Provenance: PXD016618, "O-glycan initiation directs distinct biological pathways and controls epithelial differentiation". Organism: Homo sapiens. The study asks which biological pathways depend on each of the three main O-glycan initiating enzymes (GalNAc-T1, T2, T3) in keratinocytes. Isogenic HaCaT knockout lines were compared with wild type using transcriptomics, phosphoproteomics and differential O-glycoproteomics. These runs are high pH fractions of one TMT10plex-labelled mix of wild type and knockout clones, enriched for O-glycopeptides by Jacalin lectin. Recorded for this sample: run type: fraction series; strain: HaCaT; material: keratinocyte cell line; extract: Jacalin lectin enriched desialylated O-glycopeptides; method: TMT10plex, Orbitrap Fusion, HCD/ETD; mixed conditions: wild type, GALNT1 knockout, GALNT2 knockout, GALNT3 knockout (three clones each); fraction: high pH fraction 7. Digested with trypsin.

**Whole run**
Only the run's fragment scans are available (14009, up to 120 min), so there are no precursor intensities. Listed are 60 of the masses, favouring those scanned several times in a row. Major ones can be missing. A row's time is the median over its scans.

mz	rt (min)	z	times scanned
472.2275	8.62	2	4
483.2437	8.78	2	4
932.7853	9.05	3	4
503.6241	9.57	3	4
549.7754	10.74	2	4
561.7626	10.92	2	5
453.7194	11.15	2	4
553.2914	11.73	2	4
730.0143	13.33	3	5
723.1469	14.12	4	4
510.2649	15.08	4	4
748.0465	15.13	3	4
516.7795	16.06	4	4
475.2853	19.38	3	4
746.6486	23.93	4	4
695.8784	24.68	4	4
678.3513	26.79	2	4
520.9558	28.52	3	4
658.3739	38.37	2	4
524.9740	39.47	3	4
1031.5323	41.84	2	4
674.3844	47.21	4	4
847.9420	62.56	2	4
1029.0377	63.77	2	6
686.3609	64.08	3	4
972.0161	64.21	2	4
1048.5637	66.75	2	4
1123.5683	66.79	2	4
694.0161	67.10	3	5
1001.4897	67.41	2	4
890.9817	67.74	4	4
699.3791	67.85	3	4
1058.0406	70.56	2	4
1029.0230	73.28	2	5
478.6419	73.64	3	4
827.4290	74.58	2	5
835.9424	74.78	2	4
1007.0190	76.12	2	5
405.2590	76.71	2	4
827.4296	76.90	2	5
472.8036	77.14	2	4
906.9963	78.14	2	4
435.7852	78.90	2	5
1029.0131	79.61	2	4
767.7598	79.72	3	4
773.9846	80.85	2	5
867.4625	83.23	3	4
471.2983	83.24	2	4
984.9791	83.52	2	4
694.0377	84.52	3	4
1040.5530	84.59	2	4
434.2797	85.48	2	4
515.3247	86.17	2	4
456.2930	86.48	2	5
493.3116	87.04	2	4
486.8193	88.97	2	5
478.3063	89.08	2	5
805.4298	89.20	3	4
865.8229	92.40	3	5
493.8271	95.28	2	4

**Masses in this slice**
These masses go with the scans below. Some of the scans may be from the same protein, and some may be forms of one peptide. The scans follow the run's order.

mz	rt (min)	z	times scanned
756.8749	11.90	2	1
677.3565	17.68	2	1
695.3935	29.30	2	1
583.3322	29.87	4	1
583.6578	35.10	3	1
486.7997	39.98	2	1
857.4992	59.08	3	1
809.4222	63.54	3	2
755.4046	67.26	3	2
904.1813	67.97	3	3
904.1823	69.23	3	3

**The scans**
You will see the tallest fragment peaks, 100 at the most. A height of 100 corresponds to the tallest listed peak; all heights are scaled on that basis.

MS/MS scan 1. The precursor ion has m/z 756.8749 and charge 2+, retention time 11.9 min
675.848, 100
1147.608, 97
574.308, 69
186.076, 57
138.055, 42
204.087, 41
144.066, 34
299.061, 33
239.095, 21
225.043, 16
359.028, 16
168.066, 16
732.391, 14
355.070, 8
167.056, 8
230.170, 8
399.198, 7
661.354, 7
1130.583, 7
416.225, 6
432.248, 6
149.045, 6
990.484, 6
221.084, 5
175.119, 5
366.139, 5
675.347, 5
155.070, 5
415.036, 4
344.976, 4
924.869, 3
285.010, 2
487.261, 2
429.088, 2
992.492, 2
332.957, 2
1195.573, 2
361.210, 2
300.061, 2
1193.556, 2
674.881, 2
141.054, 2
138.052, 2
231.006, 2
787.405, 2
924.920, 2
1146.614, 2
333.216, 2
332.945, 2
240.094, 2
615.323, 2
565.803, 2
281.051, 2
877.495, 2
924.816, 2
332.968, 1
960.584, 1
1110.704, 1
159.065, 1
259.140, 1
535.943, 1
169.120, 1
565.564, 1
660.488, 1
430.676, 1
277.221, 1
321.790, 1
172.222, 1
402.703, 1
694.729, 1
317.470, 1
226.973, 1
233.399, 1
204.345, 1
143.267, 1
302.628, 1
Best hit: (+229.16)-MATQAPGSR and O-linked sugar of composition HexNAc1Hex1 (+365.132 Da), position not fixed by the fragments, probability 90%
Interpreted peaks: y(1) = 175.119, y(4) = 416.225, y(5) = 487.261, y(6) = 615.323, y(8) = 787.405, b(1) = 361.210, b(2) = 432.248, b(4) = 661.354, b(5) = 732.391, y(4)-NH3 = 399.198, a(1) = 333.216, oxonium HexNAc fragment = 138.055, oxonium HexNAc fragment = 144.066, oxonium HexNAc-2H2O = 168.066, oxonium HexNAc-H2O = 186.076, oxonium HexNAc = 204.087, oxonium HexHexNAc = 366.139, Y0++ = 574.308, Y1++ = 675.848, Y0 = 1147.608, whole tag = 230.170

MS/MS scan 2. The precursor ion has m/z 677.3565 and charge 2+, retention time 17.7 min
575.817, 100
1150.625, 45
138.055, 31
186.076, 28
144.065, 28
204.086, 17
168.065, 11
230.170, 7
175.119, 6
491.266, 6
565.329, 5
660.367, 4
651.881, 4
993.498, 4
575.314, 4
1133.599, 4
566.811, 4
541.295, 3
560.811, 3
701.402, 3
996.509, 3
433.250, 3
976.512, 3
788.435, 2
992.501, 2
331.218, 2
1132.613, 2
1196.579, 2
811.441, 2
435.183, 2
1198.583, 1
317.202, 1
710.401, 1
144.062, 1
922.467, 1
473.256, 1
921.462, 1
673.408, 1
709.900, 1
Best hit: (+229.16)-SSSPLSSTR + O-linked sugar of composition HexNAc1 (+203.079 Da) (site open), probability 90%
Interpreted peaks: y(1) = 175.119, y(6) = 660.367, b(1) = 317.202, b(3) = 491.266, b(5) = 701.402, b(6) = 788.435, b(8) = 976.512, b(3)-H2O = 473.256, a(5) = 673.408, oxonium HexNAc fragment = 138.055, oxonium HexNAc fragment = 144.065, oxonium HexNAc-2H2O = 168.065, oxonium HexNAc-H2O = 186.076, oxonium HexNAc = 204.086, Y0++ = 575.817, Y0 = 1150.625, whole tag = 230.170

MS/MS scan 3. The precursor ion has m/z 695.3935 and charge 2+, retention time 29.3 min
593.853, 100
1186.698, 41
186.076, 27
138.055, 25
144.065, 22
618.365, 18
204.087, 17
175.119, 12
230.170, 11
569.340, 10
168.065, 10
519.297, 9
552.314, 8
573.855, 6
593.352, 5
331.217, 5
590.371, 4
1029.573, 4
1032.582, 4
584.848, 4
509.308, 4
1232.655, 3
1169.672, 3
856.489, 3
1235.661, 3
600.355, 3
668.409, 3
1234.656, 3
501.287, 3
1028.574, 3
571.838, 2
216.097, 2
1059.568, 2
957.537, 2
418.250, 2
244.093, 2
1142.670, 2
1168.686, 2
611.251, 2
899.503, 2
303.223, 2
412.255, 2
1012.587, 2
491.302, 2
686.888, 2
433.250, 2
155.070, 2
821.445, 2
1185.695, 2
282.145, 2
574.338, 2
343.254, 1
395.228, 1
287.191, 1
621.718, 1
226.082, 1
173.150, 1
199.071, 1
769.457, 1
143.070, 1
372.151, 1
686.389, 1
Best hit: (+229.16)-TSTVPPSLR and O-linked sugar of composition HexNAc1 (+203.079 Da), position not fixed by the fragments, probability 90%
Interpreted peaks: y(1) = 175.119, y(5) = 569.340, y(6) = 668.409, y(7) = 769.457, y(8) = 856.489, b(1) = 331.217, b(2) = 418.250, b(3) = 519.297, b(4) = 618.365, b(7) = 899.503, b(8) = 1012.587, y(5)-NH3 = 552.314, b(3)-H2O = 501.287, b(4)-H2O = 600.355, a(1) = 303.223, a(3) = 491.302, a(4) = 590.371, oxonium HexNAc fragment = 138.055, oxonium HexNAc fragment = 144.065, oxonium HexNAc-2H2O = 168.065, oxonium HexNAc-H2O = 186.076, oxonium HexNAc = 204.087, Y0++ = 593.853, Y0 = 1186.698, int(PPS) = 282.145, int(TVPP) = 395.228, whole tag = 230.170

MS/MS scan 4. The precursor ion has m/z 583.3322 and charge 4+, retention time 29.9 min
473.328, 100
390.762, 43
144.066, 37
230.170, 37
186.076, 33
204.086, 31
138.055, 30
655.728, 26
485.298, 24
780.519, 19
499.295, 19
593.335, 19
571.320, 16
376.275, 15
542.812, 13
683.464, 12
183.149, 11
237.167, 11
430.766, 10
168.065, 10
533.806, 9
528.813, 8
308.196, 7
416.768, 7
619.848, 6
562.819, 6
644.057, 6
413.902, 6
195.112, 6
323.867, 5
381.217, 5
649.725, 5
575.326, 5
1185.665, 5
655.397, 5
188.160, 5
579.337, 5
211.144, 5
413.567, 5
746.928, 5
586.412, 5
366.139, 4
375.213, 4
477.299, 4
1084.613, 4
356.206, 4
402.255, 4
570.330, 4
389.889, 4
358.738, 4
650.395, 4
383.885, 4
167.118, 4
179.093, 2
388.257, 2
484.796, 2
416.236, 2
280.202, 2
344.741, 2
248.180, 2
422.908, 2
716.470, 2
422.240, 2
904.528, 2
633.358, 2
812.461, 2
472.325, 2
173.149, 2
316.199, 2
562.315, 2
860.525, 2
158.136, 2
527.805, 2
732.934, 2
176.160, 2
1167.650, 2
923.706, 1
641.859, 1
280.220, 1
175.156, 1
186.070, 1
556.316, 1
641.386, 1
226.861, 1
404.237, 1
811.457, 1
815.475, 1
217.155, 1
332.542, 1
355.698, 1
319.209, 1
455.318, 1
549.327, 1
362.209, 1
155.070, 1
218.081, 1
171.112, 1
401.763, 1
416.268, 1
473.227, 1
Best hit: (+229.16)-K(+229.16)ESGHSTPPLPK(+229.16) with O-linked sugar of composition HexNAc1Hex1 (+365.132 Da); the site is not settled, probability 90%
Interpreted peaks: y(1) = 376.275, y(2) = 473.328, y(2)++ = 237.167, y(3) = 586.412, y(4) = 683.464, y(5) = 780.519, y(5)++ = 390.762, b(2) = 716.470, b(2)++ = 358.738, b(3)++ = 402.255, b(4) = 860.525, b(4)++ = 430.766, b(5)++ = 499.295, b(6) = 1084.613, b(6)++ = 542.812, b(6)+++ = 362.209, b(7) = 1185.665, b(7)++ = 593.335, b(8)++ = 641.859, b(10)++ = 746.928, y(2)-H2O = 455.318, b(6)-H2O++ = 533.806, b(7)-H2O = 1167.650, oxonium HexNAc fragment = 138.055, oxonium HexNAc fragment = 144.066, oxonium HexNAc-2H2O = 168.065, oxonium HexNAc-H2O = 186.076, oxonium HexNAc = 204.086, oxonium HexHexNAc = 366.139, Y0+++ = 655.728, int(PP-CO) = 167.118, int(PL-CO) = 183.149, int(PP) = 195.112, int(PL) = 211.144, int(PPL) = 308.196, whole tag = 230.170

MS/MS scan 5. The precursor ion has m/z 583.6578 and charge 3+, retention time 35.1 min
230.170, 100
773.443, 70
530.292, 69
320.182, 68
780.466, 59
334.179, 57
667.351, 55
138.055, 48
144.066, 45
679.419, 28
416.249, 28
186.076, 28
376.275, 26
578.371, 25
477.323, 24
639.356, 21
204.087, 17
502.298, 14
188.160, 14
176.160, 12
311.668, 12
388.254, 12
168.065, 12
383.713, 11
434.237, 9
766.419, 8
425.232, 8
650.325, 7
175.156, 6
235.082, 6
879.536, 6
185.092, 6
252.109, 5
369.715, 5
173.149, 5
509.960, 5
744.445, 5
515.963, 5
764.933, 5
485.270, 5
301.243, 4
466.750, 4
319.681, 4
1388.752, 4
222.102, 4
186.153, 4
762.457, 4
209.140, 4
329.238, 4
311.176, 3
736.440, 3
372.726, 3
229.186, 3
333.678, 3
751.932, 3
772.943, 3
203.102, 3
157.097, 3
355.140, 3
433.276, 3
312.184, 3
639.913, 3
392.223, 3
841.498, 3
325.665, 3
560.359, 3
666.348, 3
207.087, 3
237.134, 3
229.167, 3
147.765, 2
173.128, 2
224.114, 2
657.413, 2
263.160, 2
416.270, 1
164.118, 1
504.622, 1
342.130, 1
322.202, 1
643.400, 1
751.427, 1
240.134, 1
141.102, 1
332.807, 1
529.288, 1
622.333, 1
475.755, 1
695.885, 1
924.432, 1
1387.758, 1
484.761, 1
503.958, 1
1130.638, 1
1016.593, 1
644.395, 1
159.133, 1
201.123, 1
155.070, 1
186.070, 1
Best hit: (+229.16)-WNHVTTTTK(+229.16) with O-linked sugar of composition HexNAc1 (+203.079 Da); the site is not settled, probability 90%
Interpreted peaks: y(1) = 376.275, y(2) = 477.323, y(3) = 578.371, y(4) = 679.419, y(5) = 780.466, y(6) = 879.536, y(7) = 1016.593, y(8) = 1130.638, b(1) = 416.249, b(2) = 530.292, b(3) = 667.351, b(3)++ = 334.179, b(4) = 766.419, b(4)++ = 383.713, b(5)++ = 434.237, b(6)++ = 484.761, y(3)-H2O = 560.359, y(5)-H2O = 762.457, b(3)-NH3 = 650.325, b(3)-NH3++ = 325.665, b(5)-H2O++ = 425.232, b(6)-H2O++ = 475.755, a(1) = 388.254, a(2) = 502.298, a(3) = 639.356, oxonium HexNAc fragment = 138.055, oxonium HexNAc fragment = 144.066, oxonium HexNAc-2H2O = 168.065, oxonium HexNAc-H2O = 186.076, oxonium HexNAc = 204.087, Y0+++ = 515.963, Y0++ = 773.443, int(VT-CO) = 173.128, int(TT-H2O) = 185.092, int(VT) = 201.123, int(TT) = 203.102, int(HV-CO) = 209.140, int(NH-CO) = 224.114, int(HV) = 237.134, int(NH) = 252.109, whole tag = 230.170

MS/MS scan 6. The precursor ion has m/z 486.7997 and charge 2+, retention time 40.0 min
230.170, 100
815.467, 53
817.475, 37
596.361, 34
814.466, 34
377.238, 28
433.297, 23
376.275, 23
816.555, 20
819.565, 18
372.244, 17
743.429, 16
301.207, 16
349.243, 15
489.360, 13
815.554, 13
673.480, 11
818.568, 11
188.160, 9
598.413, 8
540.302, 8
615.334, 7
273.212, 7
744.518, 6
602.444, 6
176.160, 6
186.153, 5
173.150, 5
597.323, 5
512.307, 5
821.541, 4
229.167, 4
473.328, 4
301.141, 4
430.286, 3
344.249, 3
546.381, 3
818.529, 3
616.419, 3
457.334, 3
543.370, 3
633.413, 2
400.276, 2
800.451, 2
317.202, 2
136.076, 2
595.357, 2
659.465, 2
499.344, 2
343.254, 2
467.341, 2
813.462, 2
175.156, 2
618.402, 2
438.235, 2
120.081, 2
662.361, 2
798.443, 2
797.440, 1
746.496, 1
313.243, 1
Best hit: (+42.01)-EGAALLK(+229.16), probability 90%
Interpreted peaks: y(1) = 376.275, y(2) = 489.360, y(3) = 602.444, y(4) = 673.480, y(5) = 744.518, b(6) = 597.323, whole tag = 230.170

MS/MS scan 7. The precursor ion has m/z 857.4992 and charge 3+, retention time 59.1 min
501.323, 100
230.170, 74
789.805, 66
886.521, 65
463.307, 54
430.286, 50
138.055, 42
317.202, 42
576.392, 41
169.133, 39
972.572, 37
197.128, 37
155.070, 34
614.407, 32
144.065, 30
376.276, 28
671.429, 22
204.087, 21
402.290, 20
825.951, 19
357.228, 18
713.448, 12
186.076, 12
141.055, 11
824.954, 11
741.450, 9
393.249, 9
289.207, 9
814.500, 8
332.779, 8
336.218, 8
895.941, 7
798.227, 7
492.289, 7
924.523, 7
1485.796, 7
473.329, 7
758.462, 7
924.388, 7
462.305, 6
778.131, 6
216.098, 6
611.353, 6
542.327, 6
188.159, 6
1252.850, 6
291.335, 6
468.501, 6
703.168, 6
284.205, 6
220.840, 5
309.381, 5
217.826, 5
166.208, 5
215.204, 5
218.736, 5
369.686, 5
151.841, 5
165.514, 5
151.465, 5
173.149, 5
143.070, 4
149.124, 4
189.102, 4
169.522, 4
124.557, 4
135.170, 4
Best hit: (+229.16)-SIAIGSQPVLTVGTTHISK(+229.16), carrying O-linked sugar of composition HexNAc1 (+203.079 Da) at an undetermined site, probability 90%
Interpreted peaks: y(1) = 376.276, y(2) = 463.307, y(3) = 576.392, y(4) = 713.448, y(4)++ = 357.228, y(5) = 814.500, y(7) = 972.572, y(12)++ = 741.450, b(1) = 317.202, b(2) = 430.286, b(3) = 501.323, b(4) = 614.407, b(5) = 671.429, b(6) = 758.462, b(7) = 886.521, a(1) = 289.207, a(2) = 402.290, a(3) = 473.329, oxonium HexNAc fragment = 138.055, oxonium HexNAc fragment = 144.065, oxonium HexNAc-H2O = 186.076, oxonium HexNAc = 204.087, Y0+++ = 789.805, int(PV-CO) = 169.133, int(PV) = 197.128, int(SQ) = 216.098, whole tag = 230.170

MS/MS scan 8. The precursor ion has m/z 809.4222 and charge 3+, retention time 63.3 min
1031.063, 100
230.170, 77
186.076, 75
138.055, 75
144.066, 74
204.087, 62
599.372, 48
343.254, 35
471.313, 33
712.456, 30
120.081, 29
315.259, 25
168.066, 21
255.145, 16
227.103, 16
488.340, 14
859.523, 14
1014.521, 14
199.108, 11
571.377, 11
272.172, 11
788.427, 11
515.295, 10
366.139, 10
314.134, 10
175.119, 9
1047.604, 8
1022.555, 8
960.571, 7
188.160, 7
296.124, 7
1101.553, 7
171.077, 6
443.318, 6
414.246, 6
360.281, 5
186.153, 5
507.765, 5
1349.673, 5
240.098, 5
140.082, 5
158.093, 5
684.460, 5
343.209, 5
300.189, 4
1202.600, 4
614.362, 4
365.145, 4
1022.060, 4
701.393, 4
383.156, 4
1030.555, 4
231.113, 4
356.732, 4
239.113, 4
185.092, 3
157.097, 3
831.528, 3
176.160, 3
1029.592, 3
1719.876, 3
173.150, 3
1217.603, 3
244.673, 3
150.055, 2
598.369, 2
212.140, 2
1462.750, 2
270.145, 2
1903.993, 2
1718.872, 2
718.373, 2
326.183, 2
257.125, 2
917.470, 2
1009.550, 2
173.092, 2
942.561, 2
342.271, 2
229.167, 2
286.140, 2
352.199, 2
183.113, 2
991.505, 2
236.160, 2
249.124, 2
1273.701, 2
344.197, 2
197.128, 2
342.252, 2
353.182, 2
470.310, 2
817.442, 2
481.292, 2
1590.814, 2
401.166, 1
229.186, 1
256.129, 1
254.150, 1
Best hit: (+229.16)-IQQLFTSPESSVTAAPR + O-linked sugar of composition HexNAc1Hex1 (+365.132 Da) (site open), probability 90%
Interpreted peaks: y(1) = 175.119, y(2) = 272.172, y(3) = 343.209, y(4) = 414.246, y(5) = 515.295, y(6) = 614.362, y(7) = 701.393, y(8) = 788.427, y(9) = 917.470, y(10) = 1014.521, y(10)++ = 507.765, y(11) = 1101.553, y(12) = 1202.600, y(13) = 1349.673, y(14) = 1462.750, y(15) = 1590.814, y(16) = 1718.872, b(1) = 343.254, b(2) = 471.313, b(3) = 599.372, b(4) = 712.456, b(5) = 859.523, b(6) = 960.571, b(7) = 1047.604, b(9) = 1273.701, y(1)-NH3 = 158.093, y(2)-NH3 = 255.145, y(3)-NH3 = 326.183, b(6)-H2O = 942.561, b(7)-H2O = 1029.592, a(1) = 315.259, a(2) = 443.318, a(3) = 571.377, a(4) = 684.460, a(5) = 831.528, oxonium HexNAc fragment = 138.055, oxonium HexNAc fragment = 144.066, oxonium HexNAc-2H2O = 168.066, oxonium HexNAc-H2O = 186.076, oxonium HexNAc = 204.087, oxonium HexHexNAc = 366.139, Y0++ = 1031.063, int(SP-CO) = 157.097, int(TA) = 173.092, int(SP) = 185.092, int(PE-CO) = 199.108, int(PE) = 227.103, int(FT-H2O) = 231.113, int(FT) = 249.124, int(QQ) = 257.125, int(TSP) = 286.140, int(SPE-H2O) = 296.124, int(SPE) = 314.134, int(SPES) = 401.166, imm. F = 120.081, whole tag = 230.170, y(16) iso1 = 1719.876

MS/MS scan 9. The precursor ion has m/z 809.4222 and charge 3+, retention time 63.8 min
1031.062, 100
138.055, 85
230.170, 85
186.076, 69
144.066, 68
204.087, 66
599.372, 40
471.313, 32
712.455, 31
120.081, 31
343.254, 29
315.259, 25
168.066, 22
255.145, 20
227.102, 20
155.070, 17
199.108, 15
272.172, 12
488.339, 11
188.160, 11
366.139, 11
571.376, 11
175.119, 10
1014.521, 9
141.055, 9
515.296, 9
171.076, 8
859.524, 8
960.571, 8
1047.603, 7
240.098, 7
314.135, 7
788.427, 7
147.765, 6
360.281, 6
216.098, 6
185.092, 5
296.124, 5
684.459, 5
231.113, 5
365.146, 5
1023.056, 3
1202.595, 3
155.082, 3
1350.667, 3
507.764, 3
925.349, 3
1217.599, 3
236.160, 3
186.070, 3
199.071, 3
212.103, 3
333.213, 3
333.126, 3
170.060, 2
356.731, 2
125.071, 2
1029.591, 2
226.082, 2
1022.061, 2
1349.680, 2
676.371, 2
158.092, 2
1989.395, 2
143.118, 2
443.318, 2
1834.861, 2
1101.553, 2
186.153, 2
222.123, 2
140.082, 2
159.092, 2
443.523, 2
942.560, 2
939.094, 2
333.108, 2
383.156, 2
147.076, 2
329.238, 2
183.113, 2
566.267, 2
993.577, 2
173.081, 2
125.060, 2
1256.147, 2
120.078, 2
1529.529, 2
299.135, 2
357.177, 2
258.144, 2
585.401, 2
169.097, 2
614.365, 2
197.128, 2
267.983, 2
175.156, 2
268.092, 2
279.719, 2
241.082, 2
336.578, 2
Best hit: (+229.16)-IQQLFTSPESSVTAAPR + O-linked sugar of composition HexNAc1Hex1 (+365.132 Da) (site open), probability 90%
Interpreted peaks: y(1) = 175.119, y(2) = 272.172, y(5) = 515.296, y(6) = 614.365, y(8) = 788.427, y(10) = 1014.521, y(10)++ = 507.764, y(11) = 1101.553, y(12) = 1202.595, y(13) = 1349.680, b(1) = 343.254, b(2) = 471.313, b(3) = 599.372, b(4) = 712.455, b(5) = 859.524, b(6) = 960.571, b(7) = 1047.603, y(1)-NH3 = 158.092, y(2)-NH3 = 255.145, b(6)-H2O = 942.560, b(7)-H2O = 1029.591, a(1) = 315.259, a(2) = 443.318, a(3) = 571.376, a(4) = 684.459, oxonium HexNAc fragment = 138.055, oxonium HexNAc fragment = 144.066, oxonium HexNAc-2H2O = 168.066, oxonium HexNAc-H2O = 186.076, oxonium HexNAc = 204.087, oxonium HexHexNAc = 366.139, Y0++ = 1031.062, int(AP) = 169.097, int(SP) = 185.092, int(PE-CO) = 199.108, int(PE) = 227.102, int(SPE-H2O) = 296.124, int(SPE) = 314.135, imm. F = 120.081, whole tag = 230.170

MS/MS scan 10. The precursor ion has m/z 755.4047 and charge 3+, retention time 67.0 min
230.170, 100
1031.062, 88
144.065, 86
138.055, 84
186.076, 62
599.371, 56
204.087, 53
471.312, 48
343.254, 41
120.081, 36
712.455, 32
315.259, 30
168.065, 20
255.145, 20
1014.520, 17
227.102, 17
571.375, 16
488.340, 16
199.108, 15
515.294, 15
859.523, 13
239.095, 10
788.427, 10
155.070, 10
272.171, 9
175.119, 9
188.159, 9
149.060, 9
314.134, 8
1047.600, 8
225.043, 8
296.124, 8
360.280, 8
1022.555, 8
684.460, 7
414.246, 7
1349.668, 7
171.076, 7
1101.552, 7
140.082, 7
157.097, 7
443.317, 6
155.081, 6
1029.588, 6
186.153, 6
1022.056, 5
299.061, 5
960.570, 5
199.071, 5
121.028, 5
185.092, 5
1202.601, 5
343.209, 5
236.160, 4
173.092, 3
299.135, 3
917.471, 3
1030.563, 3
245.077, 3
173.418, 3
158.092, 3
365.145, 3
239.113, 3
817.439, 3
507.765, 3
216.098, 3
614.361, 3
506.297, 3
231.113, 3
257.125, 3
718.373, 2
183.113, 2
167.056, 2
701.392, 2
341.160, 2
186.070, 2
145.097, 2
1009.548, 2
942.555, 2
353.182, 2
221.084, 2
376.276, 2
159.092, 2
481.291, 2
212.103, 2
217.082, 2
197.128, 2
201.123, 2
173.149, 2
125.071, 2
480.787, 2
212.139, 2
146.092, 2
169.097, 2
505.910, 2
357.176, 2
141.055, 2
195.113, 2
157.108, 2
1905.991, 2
Best hit: (+229.16)-IQQLFTSPESSVTAAPR and O-linked sugar of composition HexNAc1 (+203.079 Da), position not fixed by the fragments, probability 90%
Interpreted peaks: y(1) = 175.119, y(2) = 272.171, y(3) = 343.209, y(4) = 414.246, y(5) = 515.294, y(6) = 614.361, y(7) = 701.392, y(8) = 788.427, y(9) = 917.471, y(10) = 1014.520, y(10)++ = 507.765, y(11) = 1101.552, y(12) = 1202.601, y(13) = 1349.668, b(1) = 343.254, b(2) = 471.312, b(3) = 599.371, b(4) = 712.455, b(5) = 859.523, b(6) = 960.570, b(7) = 1047.600, y(1)-H2O = 157.108, y(1)-NH3 = 158.092, y(2)-NH3 = 255.145, b(6)-H2O = 942.555, b(7)-H2O = 1029.588, a(1) = 315.259, a(2) = 443.317, a(3) = 571.375, a(4) = 684.460, oxonium HexNAc fragment = 138.055, oxonium HexNAc fragment = 144.065, oxonium HexNAc-2H2O = 168.065, oxonium HexNAc-H2O = 186.076, oxonium HexNAc = 204.087, Y0++ = 1031.062, int(TA-CO) = 145.097, int(TA-H2O) = 155.081, int(SP-CO) = 157.097, int(AP) = 169.097, int(TA) = 173.092, int(VT-H2O) = 183.113, int(SP) = 185.092, int(ES-H2O) = 199.071, int(PE-CO) = 199.108, int(VT) = 201.123, int(ES) = 217.082, int(PE) = 227.102, int(QQ) = 257.125, int(SPE-H2O) = 296.124, int(SPE) = 314.134, imm. F = 120.081, whole tag = 230.170

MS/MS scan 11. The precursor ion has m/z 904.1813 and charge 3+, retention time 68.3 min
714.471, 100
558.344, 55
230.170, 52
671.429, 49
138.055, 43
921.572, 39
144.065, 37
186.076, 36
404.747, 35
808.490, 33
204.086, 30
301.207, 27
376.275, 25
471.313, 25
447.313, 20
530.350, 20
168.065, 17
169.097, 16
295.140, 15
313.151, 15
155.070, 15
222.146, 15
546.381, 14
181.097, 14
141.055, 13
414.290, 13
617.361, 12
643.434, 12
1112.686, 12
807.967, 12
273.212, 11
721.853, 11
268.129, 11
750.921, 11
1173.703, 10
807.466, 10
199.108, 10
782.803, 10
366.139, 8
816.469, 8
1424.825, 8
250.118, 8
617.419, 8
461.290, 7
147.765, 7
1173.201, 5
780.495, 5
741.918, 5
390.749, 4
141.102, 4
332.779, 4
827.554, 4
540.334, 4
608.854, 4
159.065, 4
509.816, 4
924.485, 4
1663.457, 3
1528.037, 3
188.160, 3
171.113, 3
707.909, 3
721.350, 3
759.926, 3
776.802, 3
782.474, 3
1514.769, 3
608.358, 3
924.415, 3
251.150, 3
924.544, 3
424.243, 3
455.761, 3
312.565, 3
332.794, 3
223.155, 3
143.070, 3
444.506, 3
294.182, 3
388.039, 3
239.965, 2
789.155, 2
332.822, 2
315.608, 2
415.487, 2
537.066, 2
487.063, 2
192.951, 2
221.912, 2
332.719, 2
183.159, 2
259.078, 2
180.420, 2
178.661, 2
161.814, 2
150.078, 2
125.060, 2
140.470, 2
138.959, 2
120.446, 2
Best hit: (+229.16)-ALGSLHLPTNPTSLPAVAK(+229.16) with O-linked sugar of composition HexNAc1Hex1 (+365.132 Da) (unlocalised), probability 90%
Interpreted peaks: y(1) = 376.275, y(2) = 447.313, y(3) = 546.381, y(4) = 617.419, y(5) = 714.471, y(6) = 827.554, y(9) = 1112.686, y(12) = 1424.825, b(1) = 301.207, b(2) = 414.290, b(3) = 471.313, b(4) = 558.344, b(5) = 671.429, b(6) = 808.490, b(6)++ = 404.747, b(7) = 921.572, b(7)++ = 461.290, b(8)++ = 509.816, b(10)++ = 617.361, b(13)++ = 759.926, b(14)++ = 816.469, b(4)-H2O = 540.334, b(10)-H2O++ = 608.358, b(13)-H2O++ = 750.921, b(14)-H2O++ = 807.466, a(1) = 273.212, a(4) = 530.350, a(5) = 643.434, a(6) = 780.495, oxonium HexNAc fragment = 138.055, oxonium HexNAc fragment = 144.065, oxonium HexNAc-2H2O = 168.065, oxonium HexNAc-H2O = 186.076, oxonium HexNAc = 204.086, oxonium HexHexNAc = 366.139, Y0+++ = 782.474, Y0++ = 1173.201, int(PA-CO) = 141.102, int(PA) = 169.097, int(LG) = 171.113, int(PT-H2O) = 181.097, int(PT) = 199.108, int(LH-CO) = 223.155, int(LH) = 251.150, int(PTN-H2O) = 295.140, int(PTN) = 313.151, whole tag = 230.170, b(10)-H2O++ iso1 = 608.854, b(14)-H2O++ iso1 = 807.967, Y0++ iso1 = 1173.703

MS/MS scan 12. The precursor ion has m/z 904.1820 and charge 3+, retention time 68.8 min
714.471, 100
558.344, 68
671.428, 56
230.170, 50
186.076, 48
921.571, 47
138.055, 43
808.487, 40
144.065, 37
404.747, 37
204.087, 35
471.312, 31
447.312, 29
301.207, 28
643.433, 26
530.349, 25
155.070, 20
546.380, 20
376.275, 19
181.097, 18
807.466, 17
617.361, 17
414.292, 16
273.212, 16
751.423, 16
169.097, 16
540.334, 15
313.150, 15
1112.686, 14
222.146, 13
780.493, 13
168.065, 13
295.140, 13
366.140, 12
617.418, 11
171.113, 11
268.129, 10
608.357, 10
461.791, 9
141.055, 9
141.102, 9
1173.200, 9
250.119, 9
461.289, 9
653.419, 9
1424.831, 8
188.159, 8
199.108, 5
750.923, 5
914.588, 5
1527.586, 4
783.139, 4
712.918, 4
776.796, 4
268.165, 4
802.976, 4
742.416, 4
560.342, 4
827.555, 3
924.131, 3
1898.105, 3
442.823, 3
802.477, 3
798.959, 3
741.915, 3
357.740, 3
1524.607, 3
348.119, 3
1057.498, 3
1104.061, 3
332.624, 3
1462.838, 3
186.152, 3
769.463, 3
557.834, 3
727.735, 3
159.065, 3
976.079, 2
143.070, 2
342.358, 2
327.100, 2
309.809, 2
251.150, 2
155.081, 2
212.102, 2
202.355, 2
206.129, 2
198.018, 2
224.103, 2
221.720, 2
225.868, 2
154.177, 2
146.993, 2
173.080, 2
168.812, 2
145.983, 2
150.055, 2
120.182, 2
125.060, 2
Best hit: (+229.16)-ALGSLHLPTNPTSLPAVAK(+229.16), carrying O-linked sugar of composition HexNAc1Hex1 (+365.132 Da) at an undetermined site, probability 90%
Interpreted peaks: y(1) = 376.275, y(2) = 447.312, y(3) = 546.380, y(4) = 617.418, y(5) = 714.471, y(5)++ = 357.740, y(6) = 827.555, y(7) = 914.588, y(9) = 1112.686, y(12) = 1424.831, y(12)++ = 712.918, y(13)++ = 769.463, b(1) = 301.207, b(2) = 414.292, b(3) = 471.312, b(4) = 558.344, b(5) = 671.428, b(6) = 808.487, b(6)++ = 404.747, b(7) = 921.571, b(7)++ = 461.289, b(9)++ = 560.342, b(10)++ = 617.361, b(4)-H2O = 540.334, b(5)-H2O = 653.419, b(10)-H2O++ = 608.357, b(13)-H2O++ = 750.923, b(14)-H2O++ = 807.466, a(1) = 273.212, a(4) = 530.349, a(5) = 643.433, a(6) = 780.493, oxonium HexNAc fragment = 138.055, oxonium HexNAc fragment = 144.065, oxonium HexNAc-2H2O = 168.065, oxonium HexNAc-H2O = 186.076, oxonium HexNAc = 204.087, oxonium HexHexNAc = 366.140, Y0++ = 1173.200, int(PA-CO) = 141.102, int(PA) = 169.097, int(LG) = 171.113, int(PT-H2O) = 181.097, int(PT) = 199.108, int(NP) = 212.102, int(LH) = 251.150, int(PAV) = 268.165, int(PTN-H2O) = 295.140, int(PTN) = 313.150, whole tag = 230.170, b(7)++ iso1 = 461.791

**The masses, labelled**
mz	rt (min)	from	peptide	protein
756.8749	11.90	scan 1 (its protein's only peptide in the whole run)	(+229.16)-MATQAPGSR with O-linked sugar of composition HexNAc1Hex1 (+365.132 Da) (unlocalised)	EFNB1 (rests on one peptide)
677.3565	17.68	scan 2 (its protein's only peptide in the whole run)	(+229.16)-SSSPLSSTR and O-linked sugar of composition HexNAc1 (+203.079 Da), position not fixed by the fragments	ENDOD1 (rests on one peptide)
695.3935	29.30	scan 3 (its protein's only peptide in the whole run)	(+229.16)-TSTVPPSLR with O-linked sugar of composition HexNAc1 (+203.079 Da); the site is not settled	ATF6B (rests on one peptide)
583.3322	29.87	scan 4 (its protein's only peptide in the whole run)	(+229.16)-K(+229.16)ESGHSTPPLPK(+229.16) plus O-linked sugar of composition HexNAc1Hex1 (+365.132 Da), site not determined	NPDC1 (rests on one peptide)
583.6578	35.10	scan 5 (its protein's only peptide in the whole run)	(+229.16)-WNHVTTTTK(+229.16) and O-linked sugar of composition HexNAc1 (+203.079 Da), position not fixed by the fragments	CD99L2 (rests on one peptide)
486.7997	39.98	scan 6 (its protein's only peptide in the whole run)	(+42.01)-EGAALLK(+229.16)	APOL4 (rests on one peptide)
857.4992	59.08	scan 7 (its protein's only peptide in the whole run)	(+229.16)-SIAIGSQPVLTVGTTHISK(+229.16) with O-linked sugar of composition HexNAc1 (+203.079 Da); the site is not settled	ERLEC1 (rests on one peptide)
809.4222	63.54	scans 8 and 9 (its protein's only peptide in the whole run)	(+229.16)-IQQLFTSPESSVTAAPR plus O-linked sugar of composition HexNAc1Hex1 (+365.132 Da), site not determined	FAM3A (rests on one peptide)
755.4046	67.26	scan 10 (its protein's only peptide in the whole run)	(+229.16)-IQQLFTSPESSVTAAPR with O-linked sugar of composition HexNAc1 (+203.079 Da) (unlocalised)	FAM3A (rests on one peptide)
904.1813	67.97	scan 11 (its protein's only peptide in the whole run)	(+229.16)-ALGSLHLPTNPTSLPAVAK(+229.16) plus O-linked sugar of composition HexNAc1Hex1 (+365.132 Da), site not determined	PRCP (rests on one peptide)
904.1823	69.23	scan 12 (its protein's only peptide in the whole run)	(+229.16)-ALGSLHLPTNPTSLPAVAK(+229.16) plus O-linked sugar of composition HexNAc1Hex1 (+365.132 Da), site not determined	PRCP (rests on one peptide)